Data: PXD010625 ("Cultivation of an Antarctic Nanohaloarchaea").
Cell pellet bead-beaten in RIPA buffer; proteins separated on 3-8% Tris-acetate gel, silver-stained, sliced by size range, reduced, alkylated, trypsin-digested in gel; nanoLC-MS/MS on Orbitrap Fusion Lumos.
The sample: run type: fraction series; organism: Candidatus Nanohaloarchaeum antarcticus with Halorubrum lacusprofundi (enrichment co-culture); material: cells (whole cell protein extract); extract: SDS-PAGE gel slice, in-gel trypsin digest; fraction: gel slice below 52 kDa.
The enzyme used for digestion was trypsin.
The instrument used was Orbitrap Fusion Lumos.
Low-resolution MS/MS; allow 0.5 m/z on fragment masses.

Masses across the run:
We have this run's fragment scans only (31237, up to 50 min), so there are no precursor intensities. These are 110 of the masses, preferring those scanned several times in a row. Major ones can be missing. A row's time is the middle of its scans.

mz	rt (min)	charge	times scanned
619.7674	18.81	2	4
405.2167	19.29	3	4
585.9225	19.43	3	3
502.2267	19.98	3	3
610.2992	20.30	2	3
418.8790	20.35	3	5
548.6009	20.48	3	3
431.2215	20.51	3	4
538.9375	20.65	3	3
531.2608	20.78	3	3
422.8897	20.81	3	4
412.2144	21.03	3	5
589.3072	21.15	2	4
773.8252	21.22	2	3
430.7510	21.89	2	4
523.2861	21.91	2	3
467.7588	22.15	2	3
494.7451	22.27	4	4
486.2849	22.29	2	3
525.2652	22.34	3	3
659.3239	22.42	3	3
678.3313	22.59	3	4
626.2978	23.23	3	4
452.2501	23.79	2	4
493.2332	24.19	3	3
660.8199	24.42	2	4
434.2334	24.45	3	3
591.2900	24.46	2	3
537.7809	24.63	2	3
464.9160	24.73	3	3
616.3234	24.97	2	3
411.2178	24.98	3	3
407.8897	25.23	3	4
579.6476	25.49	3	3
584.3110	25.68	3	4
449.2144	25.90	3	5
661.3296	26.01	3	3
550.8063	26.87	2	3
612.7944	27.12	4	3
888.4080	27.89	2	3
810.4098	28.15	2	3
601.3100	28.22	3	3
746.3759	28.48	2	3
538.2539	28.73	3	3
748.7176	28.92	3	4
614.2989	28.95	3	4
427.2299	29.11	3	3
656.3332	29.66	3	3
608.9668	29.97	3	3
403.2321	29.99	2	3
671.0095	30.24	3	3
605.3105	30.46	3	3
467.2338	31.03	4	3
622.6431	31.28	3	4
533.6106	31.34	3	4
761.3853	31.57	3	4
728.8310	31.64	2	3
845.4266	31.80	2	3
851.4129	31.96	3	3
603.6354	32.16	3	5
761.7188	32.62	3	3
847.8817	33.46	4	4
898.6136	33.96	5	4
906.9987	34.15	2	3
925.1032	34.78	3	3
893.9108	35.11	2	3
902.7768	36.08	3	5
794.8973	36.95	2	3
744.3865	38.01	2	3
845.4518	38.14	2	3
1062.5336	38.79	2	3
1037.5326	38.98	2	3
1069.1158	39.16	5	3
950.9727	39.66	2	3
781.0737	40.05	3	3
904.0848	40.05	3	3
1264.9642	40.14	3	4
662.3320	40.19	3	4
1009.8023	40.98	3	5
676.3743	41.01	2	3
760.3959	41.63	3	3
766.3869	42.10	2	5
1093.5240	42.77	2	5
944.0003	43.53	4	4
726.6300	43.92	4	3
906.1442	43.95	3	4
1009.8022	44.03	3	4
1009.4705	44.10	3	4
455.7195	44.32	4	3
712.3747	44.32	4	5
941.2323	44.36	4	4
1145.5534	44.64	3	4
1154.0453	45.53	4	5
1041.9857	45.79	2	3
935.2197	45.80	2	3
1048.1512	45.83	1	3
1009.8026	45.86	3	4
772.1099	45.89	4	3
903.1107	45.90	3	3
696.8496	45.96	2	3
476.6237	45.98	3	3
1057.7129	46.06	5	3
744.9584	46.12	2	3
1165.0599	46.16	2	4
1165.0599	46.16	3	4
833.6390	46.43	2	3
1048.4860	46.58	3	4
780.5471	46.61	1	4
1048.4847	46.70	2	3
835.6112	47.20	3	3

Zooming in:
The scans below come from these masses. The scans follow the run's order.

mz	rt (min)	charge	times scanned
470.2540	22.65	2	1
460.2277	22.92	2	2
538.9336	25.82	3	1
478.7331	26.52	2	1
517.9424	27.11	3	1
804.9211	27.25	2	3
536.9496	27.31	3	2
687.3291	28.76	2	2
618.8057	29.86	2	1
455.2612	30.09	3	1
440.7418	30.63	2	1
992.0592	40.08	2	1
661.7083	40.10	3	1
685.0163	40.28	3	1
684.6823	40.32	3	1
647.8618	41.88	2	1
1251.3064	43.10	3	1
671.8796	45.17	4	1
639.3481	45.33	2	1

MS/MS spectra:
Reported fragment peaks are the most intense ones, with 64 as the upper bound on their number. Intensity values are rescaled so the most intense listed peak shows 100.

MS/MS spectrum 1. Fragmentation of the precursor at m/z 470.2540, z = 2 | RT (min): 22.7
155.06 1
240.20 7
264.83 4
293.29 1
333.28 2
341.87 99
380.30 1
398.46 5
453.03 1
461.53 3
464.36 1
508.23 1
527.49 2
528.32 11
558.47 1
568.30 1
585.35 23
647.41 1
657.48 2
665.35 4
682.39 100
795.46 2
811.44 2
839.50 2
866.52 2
Interpretation: GSLPGPQQR
Est. probability: 95%
Could also be: none found
Annotation: y6 = 682.39; y6^2+ = 341.87; y5 = 585.35; y4 = 528.32; b3-18 = 240.20; y7^2+ = 398.46; y4^2+ = 264.83; y6-17 = 665.35; p-18^2+ = 461.53

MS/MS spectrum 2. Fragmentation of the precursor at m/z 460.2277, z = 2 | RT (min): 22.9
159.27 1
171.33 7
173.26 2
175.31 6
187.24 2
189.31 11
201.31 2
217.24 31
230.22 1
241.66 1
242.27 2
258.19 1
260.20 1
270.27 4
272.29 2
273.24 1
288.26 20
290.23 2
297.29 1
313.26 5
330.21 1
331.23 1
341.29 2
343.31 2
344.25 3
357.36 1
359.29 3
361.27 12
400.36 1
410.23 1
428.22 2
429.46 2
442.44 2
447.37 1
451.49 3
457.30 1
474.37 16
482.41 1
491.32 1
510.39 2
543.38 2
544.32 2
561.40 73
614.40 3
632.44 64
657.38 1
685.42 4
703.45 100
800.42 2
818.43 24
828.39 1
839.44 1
Interpretation: TDAASLADR
Est. probability: 99%
Could also be: none found
Annotation: y7 = 703.45; y5 = 561.40; y6 = 632.44; b2 = 217.24; y8 = 818.43; b3 = 288.26; y4 = 474.37; y3 = 361.27; a2 = 189.31; y1 = 175.31; y7-18 = 685.42; b3-18 = 270.27; y6-18 = 614.40; p-18^2+ = 451.49; y3-17 = 344.25; b4 = 359.29; y2 = 290.23; b4-18 = 341.29; y8-18 = 800.42

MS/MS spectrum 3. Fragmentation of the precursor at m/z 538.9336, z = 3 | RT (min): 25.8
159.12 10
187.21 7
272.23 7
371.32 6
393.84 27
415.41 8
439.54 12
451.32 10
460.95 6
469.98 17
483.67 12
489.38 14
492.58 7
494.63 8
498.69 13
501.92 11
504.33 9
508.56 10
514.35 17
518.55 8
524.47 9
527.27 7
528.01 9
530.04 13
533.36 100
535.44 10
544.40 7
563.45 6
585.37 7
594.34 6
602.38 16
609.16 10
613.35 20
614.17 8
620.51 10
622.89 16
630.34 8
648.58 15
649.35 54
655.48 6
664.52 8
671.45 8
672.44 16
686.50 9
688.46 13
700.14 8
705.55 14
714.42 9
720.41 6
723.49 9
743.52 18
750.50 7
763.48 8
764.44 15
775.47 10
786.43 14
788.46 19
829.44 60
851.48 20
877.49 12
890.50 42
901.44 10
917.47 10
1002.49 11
Interpretation: RDELVTDHDYVPR
Est. probability: 99%
Could also be: none found
Annotation: b7 = 829.44; y5 = 649.35; y6^2+ = 393.84; b5 = 613.35; b4 = 514.35; b10^2+ = 622.89; y11^2+ or b11^2+ = 672.44; y6 = 786.43; b8^2+ = 483.67; y8 = 1002.49; y8^2+ = 501.92; y7 = 901.44; y7^2+ = 451.32; b6 = 714.42; b5 13C = 614.17; b7^2+ = 415.41; a5 = 585.37; y3 = 371.32

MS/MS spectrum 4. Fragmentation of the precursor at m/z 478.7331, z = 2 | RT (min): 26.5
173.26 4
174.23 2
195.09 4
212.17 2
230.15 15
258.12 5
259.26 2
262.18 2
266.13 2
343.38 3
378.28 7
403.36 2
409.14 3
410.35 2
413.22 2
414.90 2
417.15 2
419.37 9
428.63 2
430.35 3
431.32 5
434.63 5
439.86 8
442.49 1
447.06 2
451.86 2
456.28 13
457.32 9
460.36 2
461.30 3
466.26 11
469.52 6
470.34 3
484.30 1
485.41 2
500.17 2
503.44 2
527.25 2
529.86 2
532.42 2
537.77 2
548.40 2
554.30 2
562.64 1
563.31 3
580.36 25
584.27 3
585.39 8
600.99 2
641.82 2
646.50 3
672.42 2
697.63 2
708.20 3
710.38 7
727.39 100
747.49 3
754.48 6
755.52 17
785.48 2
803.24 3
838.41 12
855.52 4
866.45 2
Interpretation: TQFNGFSR
Est. probability: 99%
Could also be: none found
Annotation: y6 = 727.39; y5 = 580.36; b2 = 230.15; y7-17 = 838.41; y4 = 466.26; y7-18^2+ = 419.37; y6-17 = 710.38; y7 = 855.52; y3 = 409.14; y5-17 = 563.31; y2 = 262.18

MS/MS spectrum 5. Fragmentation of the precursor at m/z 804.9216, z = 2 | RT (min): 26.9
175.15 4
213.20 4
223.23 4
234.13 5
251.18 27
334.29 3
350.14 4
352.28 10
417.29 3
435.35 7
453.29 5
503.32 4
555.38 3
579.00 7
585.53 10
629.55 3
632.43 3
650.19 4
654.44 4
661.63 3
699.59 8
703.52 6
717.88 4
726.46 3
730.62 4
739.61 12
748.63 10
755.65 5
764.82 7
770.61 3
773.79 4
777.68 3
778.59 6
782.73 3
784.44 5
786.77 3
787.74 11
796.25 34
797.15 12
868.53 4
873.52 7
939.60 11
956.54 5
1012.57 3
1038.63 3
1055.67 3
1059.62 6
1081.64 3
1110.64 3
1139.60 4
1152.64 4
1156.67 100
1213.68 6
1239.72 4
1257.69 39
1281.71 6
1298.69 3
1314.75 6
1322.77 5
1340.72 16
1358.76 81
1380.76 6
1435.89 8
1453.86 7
Interpretation: LHTTPE[Carbamidomethyl]AVAELNTR
Est. probability: 90%
Could also be: none found
Annotation: y10 = 1156.67; y12 = 1358.76; y11 = 1257.69; p-18^2+ = 796.25; b2 = 251.18; y12-18 = 1340.72; y13-18^2+ = 739.61; y13^2+ = 748.63; b3 = 352.28; y8 = 873.52; b4-18 = 435.35; y10^2+ = 579.00; y6 = 703.52; y9 = 1059.62; b4 = 453.29; y7-18 = 784.44; y10-17 = 1139.60; y4 = 503.32; y1 = 175.15; y11-18 = 1239.72; a2 = 223.23; b3-18 = 334.29; y5 = 632.43; y11^2+ = 629.55

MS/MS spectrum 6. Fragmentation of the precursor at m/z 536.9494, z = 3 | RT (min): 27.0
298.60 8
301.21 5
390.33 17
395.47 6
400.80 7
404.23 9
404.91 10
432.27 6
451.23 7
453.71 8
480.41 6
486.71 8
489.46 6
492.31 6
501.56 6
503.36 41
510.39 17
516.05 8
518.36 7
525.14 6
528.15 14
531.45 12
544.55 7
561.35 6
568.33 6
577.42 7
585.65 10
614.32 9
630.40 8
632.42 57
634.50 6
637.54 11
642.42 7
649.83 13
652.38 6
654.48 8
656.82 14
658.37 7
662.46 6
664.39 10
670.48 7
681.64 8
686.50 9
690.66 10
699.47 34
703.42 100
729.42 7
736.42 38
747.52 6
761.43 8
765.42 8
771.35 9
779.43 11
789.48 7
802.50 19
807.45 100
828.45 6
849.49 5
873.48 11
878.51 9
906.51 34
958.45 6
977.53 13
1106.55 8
Interpretation: unidentified

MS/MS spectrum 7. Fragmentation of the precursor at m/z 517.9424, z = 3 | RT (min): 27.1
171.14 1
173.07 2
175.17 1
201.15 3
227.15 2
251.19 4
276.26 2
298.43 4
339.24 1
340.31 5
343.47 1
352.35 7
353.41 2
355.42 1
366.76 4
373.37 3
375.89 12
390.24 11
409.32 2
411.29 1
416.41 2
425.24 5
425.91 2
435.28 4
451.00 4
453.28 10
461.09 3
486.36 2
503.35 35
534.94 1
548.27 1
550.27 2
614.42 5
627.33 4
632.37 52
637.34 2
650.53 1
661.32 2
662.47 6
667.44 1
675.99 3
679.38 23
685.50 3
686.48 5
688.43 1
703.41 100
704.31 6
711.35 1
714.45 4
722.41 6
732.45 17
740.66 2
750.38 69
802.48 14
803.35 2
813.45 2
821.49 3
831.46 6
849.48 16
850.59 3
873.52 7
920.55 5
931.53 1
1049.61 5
Against scan 5, the neutral mass is about 57.02 Da lighter. The peaks in common include that scan's b2, b4, y4, y5, y6 and y8.
Interpretation: LHTTPEAVAELNTR
Est. probability: 98%
Could also be: none found
Annotation: y6 = 703.41; b7 = 750.38; y5 = 632.37; y4 = 503.35; b6 = 679.38; b7-18 = 732.45; b8 = 849.48; y7 = 802.48; b7^2+ = 375.89; y3 = 390.24; b4 = 453.28; y8 = 873.52; y6 13C = 704.31; b8-18 = 831.46; y6-17 = 686.48; b6^2+ = 340.31; b10 = 1049.61; b9 = 920.55; y5-18 = 614.42; b4-18 = 435.28; b7-18^2+ = 366.76; b2 = 251.19; b8 13C = 850.59; b6-18 = 661.32; y7 13C = 803.35; y4-17 = 486.36; y2 = 276.26

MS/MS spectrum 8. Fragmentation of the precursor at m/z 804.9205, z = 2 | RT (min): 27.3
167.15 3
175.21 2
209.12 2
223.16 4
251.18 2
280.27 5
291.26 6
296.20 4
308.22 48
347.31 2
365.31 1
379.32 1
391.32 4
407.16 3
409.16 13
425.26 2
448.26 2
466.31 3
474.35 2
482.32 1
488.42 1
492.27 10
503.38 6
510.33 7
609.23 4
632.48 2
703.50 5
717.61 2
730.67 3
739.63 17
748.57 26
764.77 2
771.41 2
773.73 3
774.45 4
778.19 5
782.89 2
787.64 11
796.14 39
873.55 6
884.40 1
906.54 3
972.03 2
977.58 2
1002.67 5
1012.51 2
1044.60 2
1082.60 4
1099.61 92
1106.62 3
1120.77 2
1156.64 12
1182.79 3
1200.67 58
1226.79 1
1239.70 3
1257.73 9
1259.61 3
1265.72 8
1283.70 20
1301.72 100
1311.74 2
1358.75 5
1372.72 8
The same precursor as scan 5 and at about the same time. A modification may sit on another residue here, which would move the fragments between the two sites. The peaks in common include that scan's y1, y4, y5, y6, y8 and y13^2+.
Interpretation: LH[Carbamidomethyl]TTPEAVAELNTR
Est. probability: 75%
Could also be: none found
Annotation: y12 = 1301.72; y10 = 1099.61; y11 = 1200.67; b2 = 308.22; p-18^2+ = 796.14; y13^2+ = 748.57; y12-18 = 1283.70; y13-18^2+ = 739.63; b3 = 409.16; b4-18 = 492.27; b4 = 510.33; y8 = 873.55; y4 = 503.38; y6 = 703.50; a2 = 280.27; y9 = 1002.67; b3-18 = 391.32; y10-17 = 1082.60; b8 = 906.54; y11-18 = 1182.79; b10 = 1106.62; y5 = 632.48; b9 = 977.58; y1 = 175.21

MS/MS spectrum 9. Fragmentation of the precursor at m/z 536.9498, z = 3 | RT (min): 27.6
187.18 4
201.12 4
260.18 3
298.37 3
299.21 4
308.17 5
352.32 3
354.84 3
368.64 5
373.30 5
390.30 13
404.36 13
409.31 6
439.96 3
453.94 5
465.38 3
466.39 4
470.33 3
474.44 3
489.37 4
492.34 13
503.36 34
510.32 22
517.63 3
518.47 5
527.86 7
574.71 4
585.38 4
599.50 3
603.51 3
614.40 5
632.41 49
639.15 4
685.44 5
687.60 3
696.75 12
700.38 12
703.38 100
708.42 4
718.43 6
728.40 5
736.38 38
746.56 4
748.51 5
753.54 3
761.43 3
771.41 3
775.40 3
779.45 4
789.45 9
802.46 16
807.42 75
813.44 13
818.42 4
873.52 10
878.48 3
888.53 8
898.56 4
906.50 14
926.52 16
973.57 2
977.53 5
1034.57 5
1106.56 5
Interpretation: LH[Carbamidomethyl]TTPEAVAELNTR
Est. probability: 45%
Could also be: [Carbamidomethyl]-LHTTPEAVAELNTR 30%
The doubt is over which residue is modified.
Annotation (best match): y6 = 703.38; b7 = 807.42; y5 = 632.41; b6 = 736.38; y4 = 503.36; b4 = 510.32; y7 = 802.46; b8 = 906.50; b4-18 = 492.34; b7^2+ = 404.36; y3 = 390.30; y8 = 873.52; b7-18 = 789.45; b8-18 = 888.53; b3 = 409.31; b9 = 977.53; b10 = 1106.56; y5-18 = 614.40; y6-18 = 685.44; y13^2+ = 748.51; b8^2+ = 453.94; b2 = 308.17; b9^2+ = 489.37

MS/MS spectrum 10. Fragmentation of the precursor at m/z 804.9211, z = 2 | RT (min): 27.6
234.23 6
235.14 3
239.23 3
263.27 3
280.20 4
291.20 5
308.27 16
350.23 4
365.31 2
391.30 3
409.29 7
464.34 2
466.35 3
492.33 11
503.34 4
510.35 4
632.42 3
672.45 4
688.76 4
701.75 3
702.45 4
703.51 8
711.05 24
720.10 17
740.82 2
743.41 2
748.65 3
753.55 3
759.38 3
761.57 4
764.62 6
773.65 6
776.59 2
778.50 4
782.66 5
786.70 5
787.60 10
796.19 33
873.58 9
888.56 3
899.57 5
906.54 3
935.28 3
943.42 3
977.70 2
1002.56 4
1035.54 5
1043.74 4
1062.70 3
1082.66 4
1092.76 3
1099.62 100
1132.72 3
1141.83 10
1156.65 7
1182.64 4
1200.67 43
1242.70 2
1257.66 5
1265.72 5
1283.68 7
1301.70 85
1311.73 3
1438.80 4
Same precursor as scan 5. A modification may sit on another residue here, which would move the fragments between the two sites. Recurring here: scan 5's y4, y5, y6 and y8.
Interpretation: [Carbamidomethyl]-LHTTPEAVAELNTR
Est. probability: 70%
Could also be: LH[Carbamidomethyl]TTPEAVAELNTR 15%
The doubt is over which residue is modified.
Annotation (best match): y10 = 1099.62; y12 = 1301.70; y11 = 1200.67; p-18^2+ = 796.19; y13-18^2+ = 711.05; y13^2+ = 720.10; b2 = 308.27; b4-18 = 492.33; y8 = 873.58; y6 = 703.51; b3 = 409.29; y12-18 = 1283.68; y4 = 503.34; y9 = 1002.56; y11-18 = 1182.64; b4 = 510.35; a2 = 280.20; y10-17 = 1082.66; y13 = 1438.80; y5 = 632.42; b8-18 = 888.56; b8 = 906.54; b3-18 = 391.30; b9 = 977.70

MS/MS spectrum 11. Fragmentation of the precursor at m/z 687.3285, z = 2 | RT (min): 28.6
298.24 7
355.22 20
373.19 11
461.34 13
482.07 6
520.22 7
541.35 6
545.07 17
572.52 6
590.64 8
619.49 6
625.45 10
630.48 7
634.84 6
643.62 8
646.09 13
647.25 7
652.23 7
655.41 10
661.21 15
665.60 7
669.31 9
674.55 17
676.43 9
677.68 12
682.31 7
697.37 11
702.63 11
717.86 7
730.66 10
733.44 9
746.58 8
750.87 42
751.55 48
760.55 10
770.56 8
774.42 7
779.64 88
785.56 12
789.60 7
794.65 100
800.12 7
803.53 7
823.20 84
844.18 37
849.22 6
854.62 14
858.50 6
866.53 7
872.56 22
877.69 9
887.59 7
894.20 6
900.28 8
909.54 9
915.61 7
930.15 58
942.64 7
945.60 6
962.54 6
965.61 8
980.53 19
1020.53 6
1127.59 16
Interpretation: unidentified

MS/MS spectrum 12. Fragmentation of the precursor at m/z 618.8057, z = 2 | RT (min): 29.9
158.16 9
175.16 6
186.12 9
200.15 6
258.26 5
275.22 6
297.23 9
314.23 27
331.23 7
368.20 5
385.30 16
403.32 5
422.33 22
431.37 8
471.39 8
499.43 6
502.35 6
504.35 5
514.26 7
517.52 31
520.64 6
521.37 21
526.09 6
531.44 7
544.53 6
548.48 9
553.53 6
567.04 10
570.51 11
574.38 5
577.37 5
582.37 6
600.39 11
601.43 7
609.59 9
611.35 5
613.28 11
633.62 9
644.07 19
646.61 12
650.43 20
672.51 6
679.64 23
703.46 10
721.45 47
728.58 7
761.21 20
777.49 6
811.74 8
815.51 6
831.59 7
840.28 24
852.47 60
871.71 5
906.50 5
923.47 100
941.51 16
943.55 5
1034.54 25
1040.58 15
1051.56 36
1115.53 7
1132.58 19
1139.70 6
Interpretation: NAQAMAEVFQK
Est. probability: 99%
Could also be: none found
Annotation: y8 = 923.47; y7 = 852.47; y6 = 721.45; y9 = 1051.56; y9-18^2+ = 517.52; b3 = 314.23; y9-17 = 1034.54; y3 = 422.33; y4 = 521.37; y5 = 650.43; b4 = 385.30; y6-18 = 703.46; a2 = 158.16; b2 = 186.12; b3-17 = 297.23; y2 = 275.22; b8 = 815.51; y8-17 = 906.50; y2-17 = 258.26; y4-17 = 504.35; b4-17 = 368.20

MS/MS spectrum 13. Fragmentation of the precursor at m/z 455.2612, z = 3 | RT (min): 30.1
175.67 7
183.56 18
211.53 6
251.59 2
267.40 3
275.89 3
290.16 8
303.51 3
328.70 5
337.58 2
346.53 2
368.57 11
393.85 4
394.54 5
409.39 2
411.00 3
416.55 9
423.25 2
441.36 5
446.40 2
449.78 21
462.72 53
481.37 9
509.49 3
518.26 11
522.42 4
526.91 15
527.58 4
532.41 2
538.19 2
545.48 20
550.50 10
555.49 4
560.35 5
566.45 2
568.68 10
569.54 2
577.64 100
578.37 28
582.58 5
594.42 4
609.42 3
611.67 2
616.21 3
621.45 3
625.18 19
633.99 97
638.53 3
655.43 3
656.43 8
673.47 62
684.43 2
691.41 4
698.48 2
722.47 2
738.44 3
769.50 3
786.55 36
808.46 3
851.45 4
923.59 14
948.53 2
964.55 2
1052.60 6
Interpretation: PLTEHIQELKR
Est. probability: 99%
Could also be: none found
Annotation: y9^2+ = 577.64; y10^2+ = 633.99; y5 = 673.47; y7^2+ = 462.72; y6 = 786.55; b5 = 578.37; y4 = 545.48; y10-18^2+ = 625.18; y8^2+ = 526.91; y7 = 923.59; y8-17^2+ or y8-18^2+ = 518.26; y3 = 416.55; y5-17 = 656.43; y8 = 1052.60; b5-18 = 560.35; b4 = 441.36; y6^2+ = 393.85; b6 = 691.41; y5-18 = 655.43; y6-17 = 769.50; b8 = 948.53

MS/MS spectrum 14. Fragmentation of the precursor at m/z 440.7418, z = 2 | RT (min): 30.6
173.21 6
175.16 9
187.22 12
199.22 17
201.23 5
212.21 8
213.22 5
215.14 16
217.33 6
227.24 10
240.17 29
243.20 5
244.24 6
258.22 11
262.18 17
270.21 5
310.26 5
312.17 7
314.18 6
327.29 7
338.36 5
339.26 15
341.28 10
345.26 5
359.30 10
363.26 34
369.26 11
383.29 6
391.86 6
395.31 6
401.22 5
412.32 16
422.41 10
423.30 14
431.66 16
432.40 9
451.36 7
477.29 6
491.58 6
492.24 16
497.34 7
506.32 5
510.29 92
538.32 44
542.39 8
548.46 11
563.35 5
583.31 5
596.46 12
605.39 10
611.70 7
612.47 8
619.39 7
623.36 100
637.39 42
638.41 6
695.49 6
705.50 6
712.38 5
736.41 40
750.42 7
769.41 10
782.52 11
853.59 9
Interpretation: GSLLFTDK
Est. probability: 95%
Could also be: none found
Annotation: y5 = 623.36; y4 = 510.29; y6 = 736.41; y3 = 363.26; b3-18 = 240.17; y2 = 262.18; y4-18 = 492.24; p-18^2+ = 431.66; y7^2+ = 412.32; b3 = 258.22; y5-18 = 605.39; y5^2+ = 312.17; b6 = 619.39; y2-18 = 244.24; y3-18 = 345.26

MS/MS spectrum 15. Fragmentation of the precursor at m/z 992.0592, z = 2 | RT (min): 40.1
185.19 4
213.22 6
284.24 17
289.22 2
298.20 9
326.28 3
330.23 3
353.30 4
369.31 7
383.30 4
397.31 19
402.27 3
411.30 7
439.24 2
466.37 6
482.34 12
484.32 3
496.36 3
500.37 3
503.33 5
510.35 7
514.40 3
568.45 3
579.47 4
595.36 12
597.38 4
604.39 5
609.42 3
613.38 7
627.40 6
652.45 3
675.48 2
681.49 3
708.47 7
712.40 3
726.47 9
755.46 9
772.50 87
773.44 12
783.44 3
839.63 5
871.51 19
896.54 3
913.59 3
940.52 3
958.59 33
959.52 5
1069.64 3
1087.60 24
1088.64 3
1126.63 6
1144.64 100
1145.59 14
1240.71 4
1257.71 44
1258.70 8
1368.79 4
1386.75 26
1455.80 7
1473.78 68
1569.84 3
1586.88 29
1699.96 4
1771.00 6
Interpretation: VIALLSELGESVPATTINR
Est. probability: 99%
Could also be: none found
Annotation: y11 = 1144.64; y7 = 772.50; y14 = 1473.78; y12 = 1257.71; y9 = 958.59; y15 = 1586.88; y13 = 1386.75; y10 = 1087.60; b4 = 397.31; y8 = 871.51; b3 = 284.24; y11 13C = 1145.59; y7 13C = 773.44; a5 = 482.34; b7 = 726.47; y7-17 = 755.46; y12 13C = 1258.70; b7-18 = 708.47; a4 = 369.31; y14-18 = 1455.80; b5 = 510.35; b2 = 213.22; y11-18 = 1126.63; y17 = 1771.00; y4 = 503.33; b8 = 839.63; y9 13C = 959.52; y5 = 604.39; y13-18 = 1368.79; y16 = 1699.96; a2 = 185.19; y12-17 = 1240.71; b6 = 597.38; b6-18 = 579.47; y15-17 = 1569.84; b9 = 896.54; y10 13C = 1088.64; y10-18 = 1069.64; y9-18 = 940.52; y3 = 402.27; y2 = 289.22; y6 = 675.48

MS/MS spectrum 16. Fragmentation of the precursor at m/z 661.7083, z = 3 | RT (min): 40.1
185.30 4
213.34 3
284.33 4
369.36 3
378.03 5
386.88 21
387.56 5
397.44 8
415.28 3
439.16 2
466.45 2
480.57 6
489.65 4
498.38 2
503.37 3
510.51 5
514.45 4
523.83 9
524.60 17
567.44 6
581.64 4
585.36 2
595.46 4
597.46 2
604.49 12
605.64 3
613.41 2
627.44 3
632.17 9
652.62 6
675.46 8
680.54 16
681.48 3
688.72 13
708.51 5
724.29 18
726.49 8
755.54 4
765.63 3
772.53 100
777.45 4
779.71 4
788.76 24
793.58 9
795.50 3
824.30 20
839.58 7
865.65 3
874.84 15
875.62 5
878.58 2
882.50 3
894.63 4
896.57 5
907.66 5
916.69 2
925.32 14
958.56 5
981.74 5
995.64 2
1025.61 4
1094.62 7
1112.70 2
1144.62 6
Same neutral mass as scan 15, in a different charge state and at about the same time. The peaks in common include that scan's b7, b8, y4, y5, y6, y7, y9 and y11.
Interpretation: VIALLSELGESVPATTINR
Est. probability: 99%
Could also be: none found
Annotation: y7 = 772.53; y7^2+ = 386.88; y5 = 604.49; b7 = 726.49; b4 = 397.44; y6 = 675.46; b8 = 839.58; y11 = 1144.62; b7-18 = 708.51; y9 = 958.56; b5 = 510.51; a2 = 185.30; b3 = 284.33; b10 = 1025.61; y4 = 503.37; a4 = 369.36; b2 = 213.34; y5 13C = 605.64; b9-18 = 878.58; b6 = 597.46; b11 = 1112.70

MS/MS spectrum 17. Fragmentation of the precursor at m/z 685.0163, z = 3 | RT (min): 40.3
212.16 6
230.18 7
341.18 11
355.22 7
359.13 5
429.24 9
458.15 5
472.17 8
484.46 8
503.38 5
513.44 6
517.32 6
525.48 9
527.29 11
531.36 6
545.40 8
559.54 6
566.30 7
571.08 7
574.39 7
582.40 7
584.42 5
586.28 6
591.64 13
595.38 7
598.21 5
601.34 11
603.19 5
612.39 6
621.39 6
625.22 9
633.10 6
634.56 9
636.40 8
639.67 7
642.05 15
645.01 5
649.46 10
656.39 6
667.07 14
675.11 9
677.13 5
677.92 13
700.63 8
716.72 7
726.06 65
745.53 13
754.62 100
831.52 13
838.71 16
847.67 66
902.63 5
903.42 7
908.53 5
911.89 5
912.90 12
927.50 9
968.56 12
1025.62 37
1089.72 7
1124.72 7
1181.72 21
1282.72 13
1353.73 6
Interpretation: GATEWGPATGVGHMVEAILR as its M+1 isotope
Est. probability: 99%
Could also be: none found
Annotation: y15^2+ = 754.62; y16^2+ = 847.67; y14^2+ = 726.06; y9 = 1025.62; y11 = 1181.72; y16-18^2+ = 838.71; y12^2+ = 642.05; y12 = 1282.72; y15-18^2+ = 745.53; y11^2+ = 591.64; y7 = 831.52; y8 = 968.56; b5-18 = 527.29; b4-18 = 341.18; y5 = 601.34; y6 = 700.63; b5 = 545.40; y10 = 1124.72; b3 = 230.18; y11-18^2+ = 582.40; y13 = 1353.73; b3-18 = 212.16; y9^2+ = 513.44; a5 = 517.32; b4 = 359.13

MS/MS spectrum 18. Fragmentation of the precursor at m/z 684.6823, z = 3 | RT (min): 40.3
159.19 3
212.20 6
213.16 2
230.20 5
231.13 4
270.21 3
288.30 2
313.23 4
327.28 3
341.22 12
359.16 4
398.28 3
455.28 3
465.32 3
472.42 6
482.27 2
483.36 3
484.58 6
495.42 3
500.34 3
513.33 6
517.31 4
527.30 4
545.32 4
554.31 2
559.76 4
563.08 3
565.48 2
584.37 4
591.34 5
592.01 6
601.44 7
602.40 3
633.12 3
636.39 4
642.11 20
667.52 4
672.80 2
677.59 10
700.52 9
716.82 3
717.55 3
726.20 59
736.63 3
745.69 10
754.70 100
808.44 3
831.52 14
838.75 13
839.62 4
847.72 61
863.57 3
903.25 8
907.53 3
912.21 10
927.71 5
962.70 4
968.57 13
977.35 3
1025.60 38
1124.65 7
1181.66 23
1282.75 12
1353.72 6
Interpretation: GATEWGPATGVGHMVEAILR
Est. probability: 99%
Could also be: none found
Annotation: y15^2+ = 754.70; y16^2+ = 847.72; y14^2+ or b15^2+ = 726.20; y9 = 1025.60; y11 = 1181.66; y12^2+ or y18^3+ = 642.11; y7 = 831.52; y16-18^2+ = 838.75; y8 = 968.57; y12 = 1282.75; b4-18 = 341.22; y13^2+ = 677.59; y15-18^2+ = 745.69; y17^2+ = 912.21; y6 = 700.52; y10 = 1124.65; y5 = 601.44; y13 = 1353.72; y9^2+ = 513.33; y4 = 472.42; b3-18 = 212.20; y11^2+ = 591.34; b3 = 230.20; y18^2+ = 962.70; a5 = 517.31; b5-18 = 527.30; b4 = 359.16; b5 = 545.32; y2-18 = 270.21; imm. W = 159.19; y10^2+ = 563.08; y2 = 288.30

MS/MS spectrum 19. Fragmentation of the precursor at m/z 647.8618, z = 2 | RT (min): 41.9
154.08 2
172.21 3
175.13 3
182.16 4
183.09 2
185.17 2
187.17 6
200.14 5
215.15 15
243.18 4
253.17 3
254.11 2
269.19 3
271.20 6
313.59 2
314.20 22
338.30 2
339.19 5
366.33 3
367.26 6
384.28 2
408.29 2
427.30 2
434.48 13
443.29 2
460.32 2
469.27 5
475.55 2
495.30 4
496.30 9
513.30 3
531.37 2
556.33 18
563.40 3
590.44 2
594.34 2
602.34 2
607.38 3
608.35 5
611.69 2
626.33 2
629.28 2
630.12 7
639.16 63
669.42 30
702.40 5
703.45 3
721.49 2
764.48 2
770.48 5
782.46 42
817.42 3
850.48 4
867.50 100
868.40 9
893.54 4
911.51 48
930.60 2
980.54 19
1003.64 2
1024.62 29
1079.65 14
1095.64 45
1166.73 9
Interpretation: QAALEIISFFR
Est. probability: 99%
Could also be: none found
Annotation: p-18^2+ = 639.16; y7 = 911.51; y9 = 1095.64; y6 = 782.46; y5 = 669.42; y8 = 1024.62; y4 = 556.33; y10 = 1166.73; b5-17 = 496.30; b4-17 = 367.26; b3 = 271.20; b6-18 = 608.35; b2 = 200.14; y3 = 469.27; b5-18 = 495.30; y7-18 = 893.54; a3 = 243.18; b2-18 = 182.16; a2 = 172.21; b3-18 = 253.17; b4-18 = 366.33; b5 = 513.30; y1 = 175.13; y6-18 = 764.48; b4 = 384.28; b7-18 = 721.49

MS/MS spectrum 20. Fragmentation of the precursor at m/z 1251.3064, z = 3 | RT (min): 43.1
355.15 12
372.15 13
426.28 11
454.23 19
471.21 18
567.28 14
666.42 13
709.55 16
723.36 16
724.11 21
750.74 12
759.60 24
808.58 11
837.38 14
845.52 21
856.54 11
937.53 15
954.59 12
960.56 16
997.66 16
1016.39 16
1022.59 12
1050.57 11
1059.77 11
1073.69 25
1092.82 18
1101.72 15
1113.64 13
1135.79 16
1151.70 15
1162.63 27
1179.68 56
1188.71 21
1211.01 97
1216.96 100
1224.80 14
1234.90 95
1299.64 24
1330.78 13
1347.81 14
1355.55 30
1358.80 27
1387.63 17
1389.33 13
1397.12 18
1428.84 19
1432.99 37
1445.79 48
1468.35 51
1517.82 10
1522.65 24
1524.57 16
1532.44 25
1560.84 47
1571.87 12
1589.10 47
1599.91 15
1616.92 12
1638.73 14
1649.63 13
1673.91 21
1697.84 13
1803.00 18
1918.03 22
Interpretation: no peptide assigned

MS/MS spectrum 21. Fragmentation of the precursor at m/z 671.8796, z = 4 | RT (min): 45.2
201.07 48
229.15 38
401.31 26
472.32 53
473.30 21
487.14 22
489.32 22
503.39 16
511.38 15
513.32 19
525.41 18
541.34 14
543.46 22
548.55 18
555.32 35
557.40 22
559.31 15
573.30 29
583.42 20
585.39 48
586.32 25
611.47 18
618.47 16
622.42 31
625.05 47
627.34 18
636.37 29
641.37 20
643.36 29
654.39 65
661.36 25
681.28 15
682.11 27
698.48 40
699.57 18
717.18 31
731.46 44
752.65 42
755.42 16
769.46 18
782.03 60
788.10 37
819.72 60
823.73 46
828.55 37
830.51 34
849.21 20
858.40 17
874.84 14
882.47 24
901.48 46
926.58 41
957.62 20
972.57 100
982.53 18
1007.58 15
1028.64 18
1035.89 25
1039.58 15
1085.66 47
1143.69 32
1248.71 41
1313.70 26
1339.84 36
Interpretation: DLLSGKGPTGIAAAALYIAAVLEGEKR
Est. probability: 99%
Could also be: none found
Annotation: y9 = 972.57; b7-17 = 654.39; y25^3+ = 819.72; y24^3+ = 782.03; a2 = 201.07; y10 = 1085.66; y11^2+ = 625.05; y8 = 901.48; y16^2+ = 823.73; y6 = 731.46; y14^2+ = 752.65; y11 = 1248.71; b10 = 926.58; b2 = 229.15; y15^2+ = 788.10; y7 = 830.51; y13^2+ = 717.18; a7 = 643.36; a4 = 401.31; y4 = 489.32; y10^2+ or y16-18^3+ = 543.46; b14^2+ = 627.34; y5 or b14-17^2+ = 618.47; b11 = 1039.58; y20^2+ = 1007.58

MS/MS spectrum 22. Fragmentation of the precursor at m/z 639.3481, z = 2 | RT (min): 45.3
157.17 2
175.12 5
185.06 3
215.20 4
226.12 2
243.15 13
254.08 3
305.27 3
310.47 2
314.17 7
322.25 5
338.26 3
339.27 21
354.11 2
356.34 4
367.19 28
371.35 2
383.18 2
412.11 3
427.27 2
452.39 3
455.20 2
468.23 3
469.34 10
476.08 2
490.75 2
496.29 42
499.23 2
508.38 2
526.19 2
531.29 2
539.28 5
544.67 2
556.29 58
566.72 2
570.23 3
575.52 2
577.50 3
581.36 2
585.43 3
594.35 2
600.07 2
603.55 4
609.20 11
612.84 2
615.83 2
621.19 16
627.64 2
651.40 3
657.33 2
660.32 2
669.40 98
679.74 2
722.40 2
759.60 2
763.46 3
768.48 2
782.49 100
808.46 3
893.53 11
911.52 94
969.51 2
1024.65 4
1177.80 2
Against scan 19, the neutral mass is about 17.03 Da lighter. Shared peaks include that scan's y1, y3, y4, y5, y6, y7 and y8. Shifted by that mass: scan 19's b3 to 254.08, b4 to 367.19, b5 to 496.29.
Interpretation: [Gln->pyro-Glu]-QAALEIISFFR
Est. probability: 99%
Could also be: none found
Annotation: y6 = 782.49; y5 = 669.40; y7 = 911.52; y4 = 556.29; b5 = 496.29; b4 = 367.19; a4 = 339.27; b6 = 609.20; y7-18 = 893.53; y3 = 469.34; y2 = 322.25; y1 = 175.12; y4-17 = 539.28; y8 = 1024.65; y5-18 = 651.40; a5 = 468.23; y3-17 = 452.39; y2-17 = 305.27; b3 = 254.08; a3 = 226.12; a6 = 581.36; b7 = 722.40

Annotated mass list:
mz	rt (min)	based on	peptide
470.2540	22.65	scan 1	GSLPGPQQR
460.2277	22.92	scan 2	TDAASLADR
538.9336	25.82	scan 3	RDELVTDHDYVPR
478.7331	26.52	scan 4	TQFNGFSR
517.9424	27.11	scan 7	LHTTPEAVAELNTR
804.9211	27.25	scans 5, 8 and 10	LHTTPE[Carbamidomethyl]AVAELNTR
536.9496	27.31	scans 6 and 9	LH[Carbamidomethyl]TTPEAVAELNTR (only a guess)
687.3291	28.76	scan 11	unknown
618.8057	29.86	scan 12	NAQAMAEVFQK
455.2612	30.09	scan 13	PLTEHIQELKR
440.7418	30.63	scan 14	GSLLFTDK
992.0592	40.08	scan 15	VIALLSELGESVPATTINR
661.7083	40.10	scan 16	VIALLSELGESVPATTINR
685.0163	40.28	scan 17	GATEWGPATGVGHMVEAILR as its M+1 isotope
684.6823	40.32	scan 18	GATEWGPATGVGHMVEAILR
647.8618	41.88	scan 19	QAALEIISFFR
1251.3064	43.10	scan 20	unknown
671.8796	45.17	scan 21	DLLSGKGPTGIAAAALYIAAVLEGEKR
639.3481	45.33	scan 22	[Gln->pyro-Glu]-QAALEIISFFR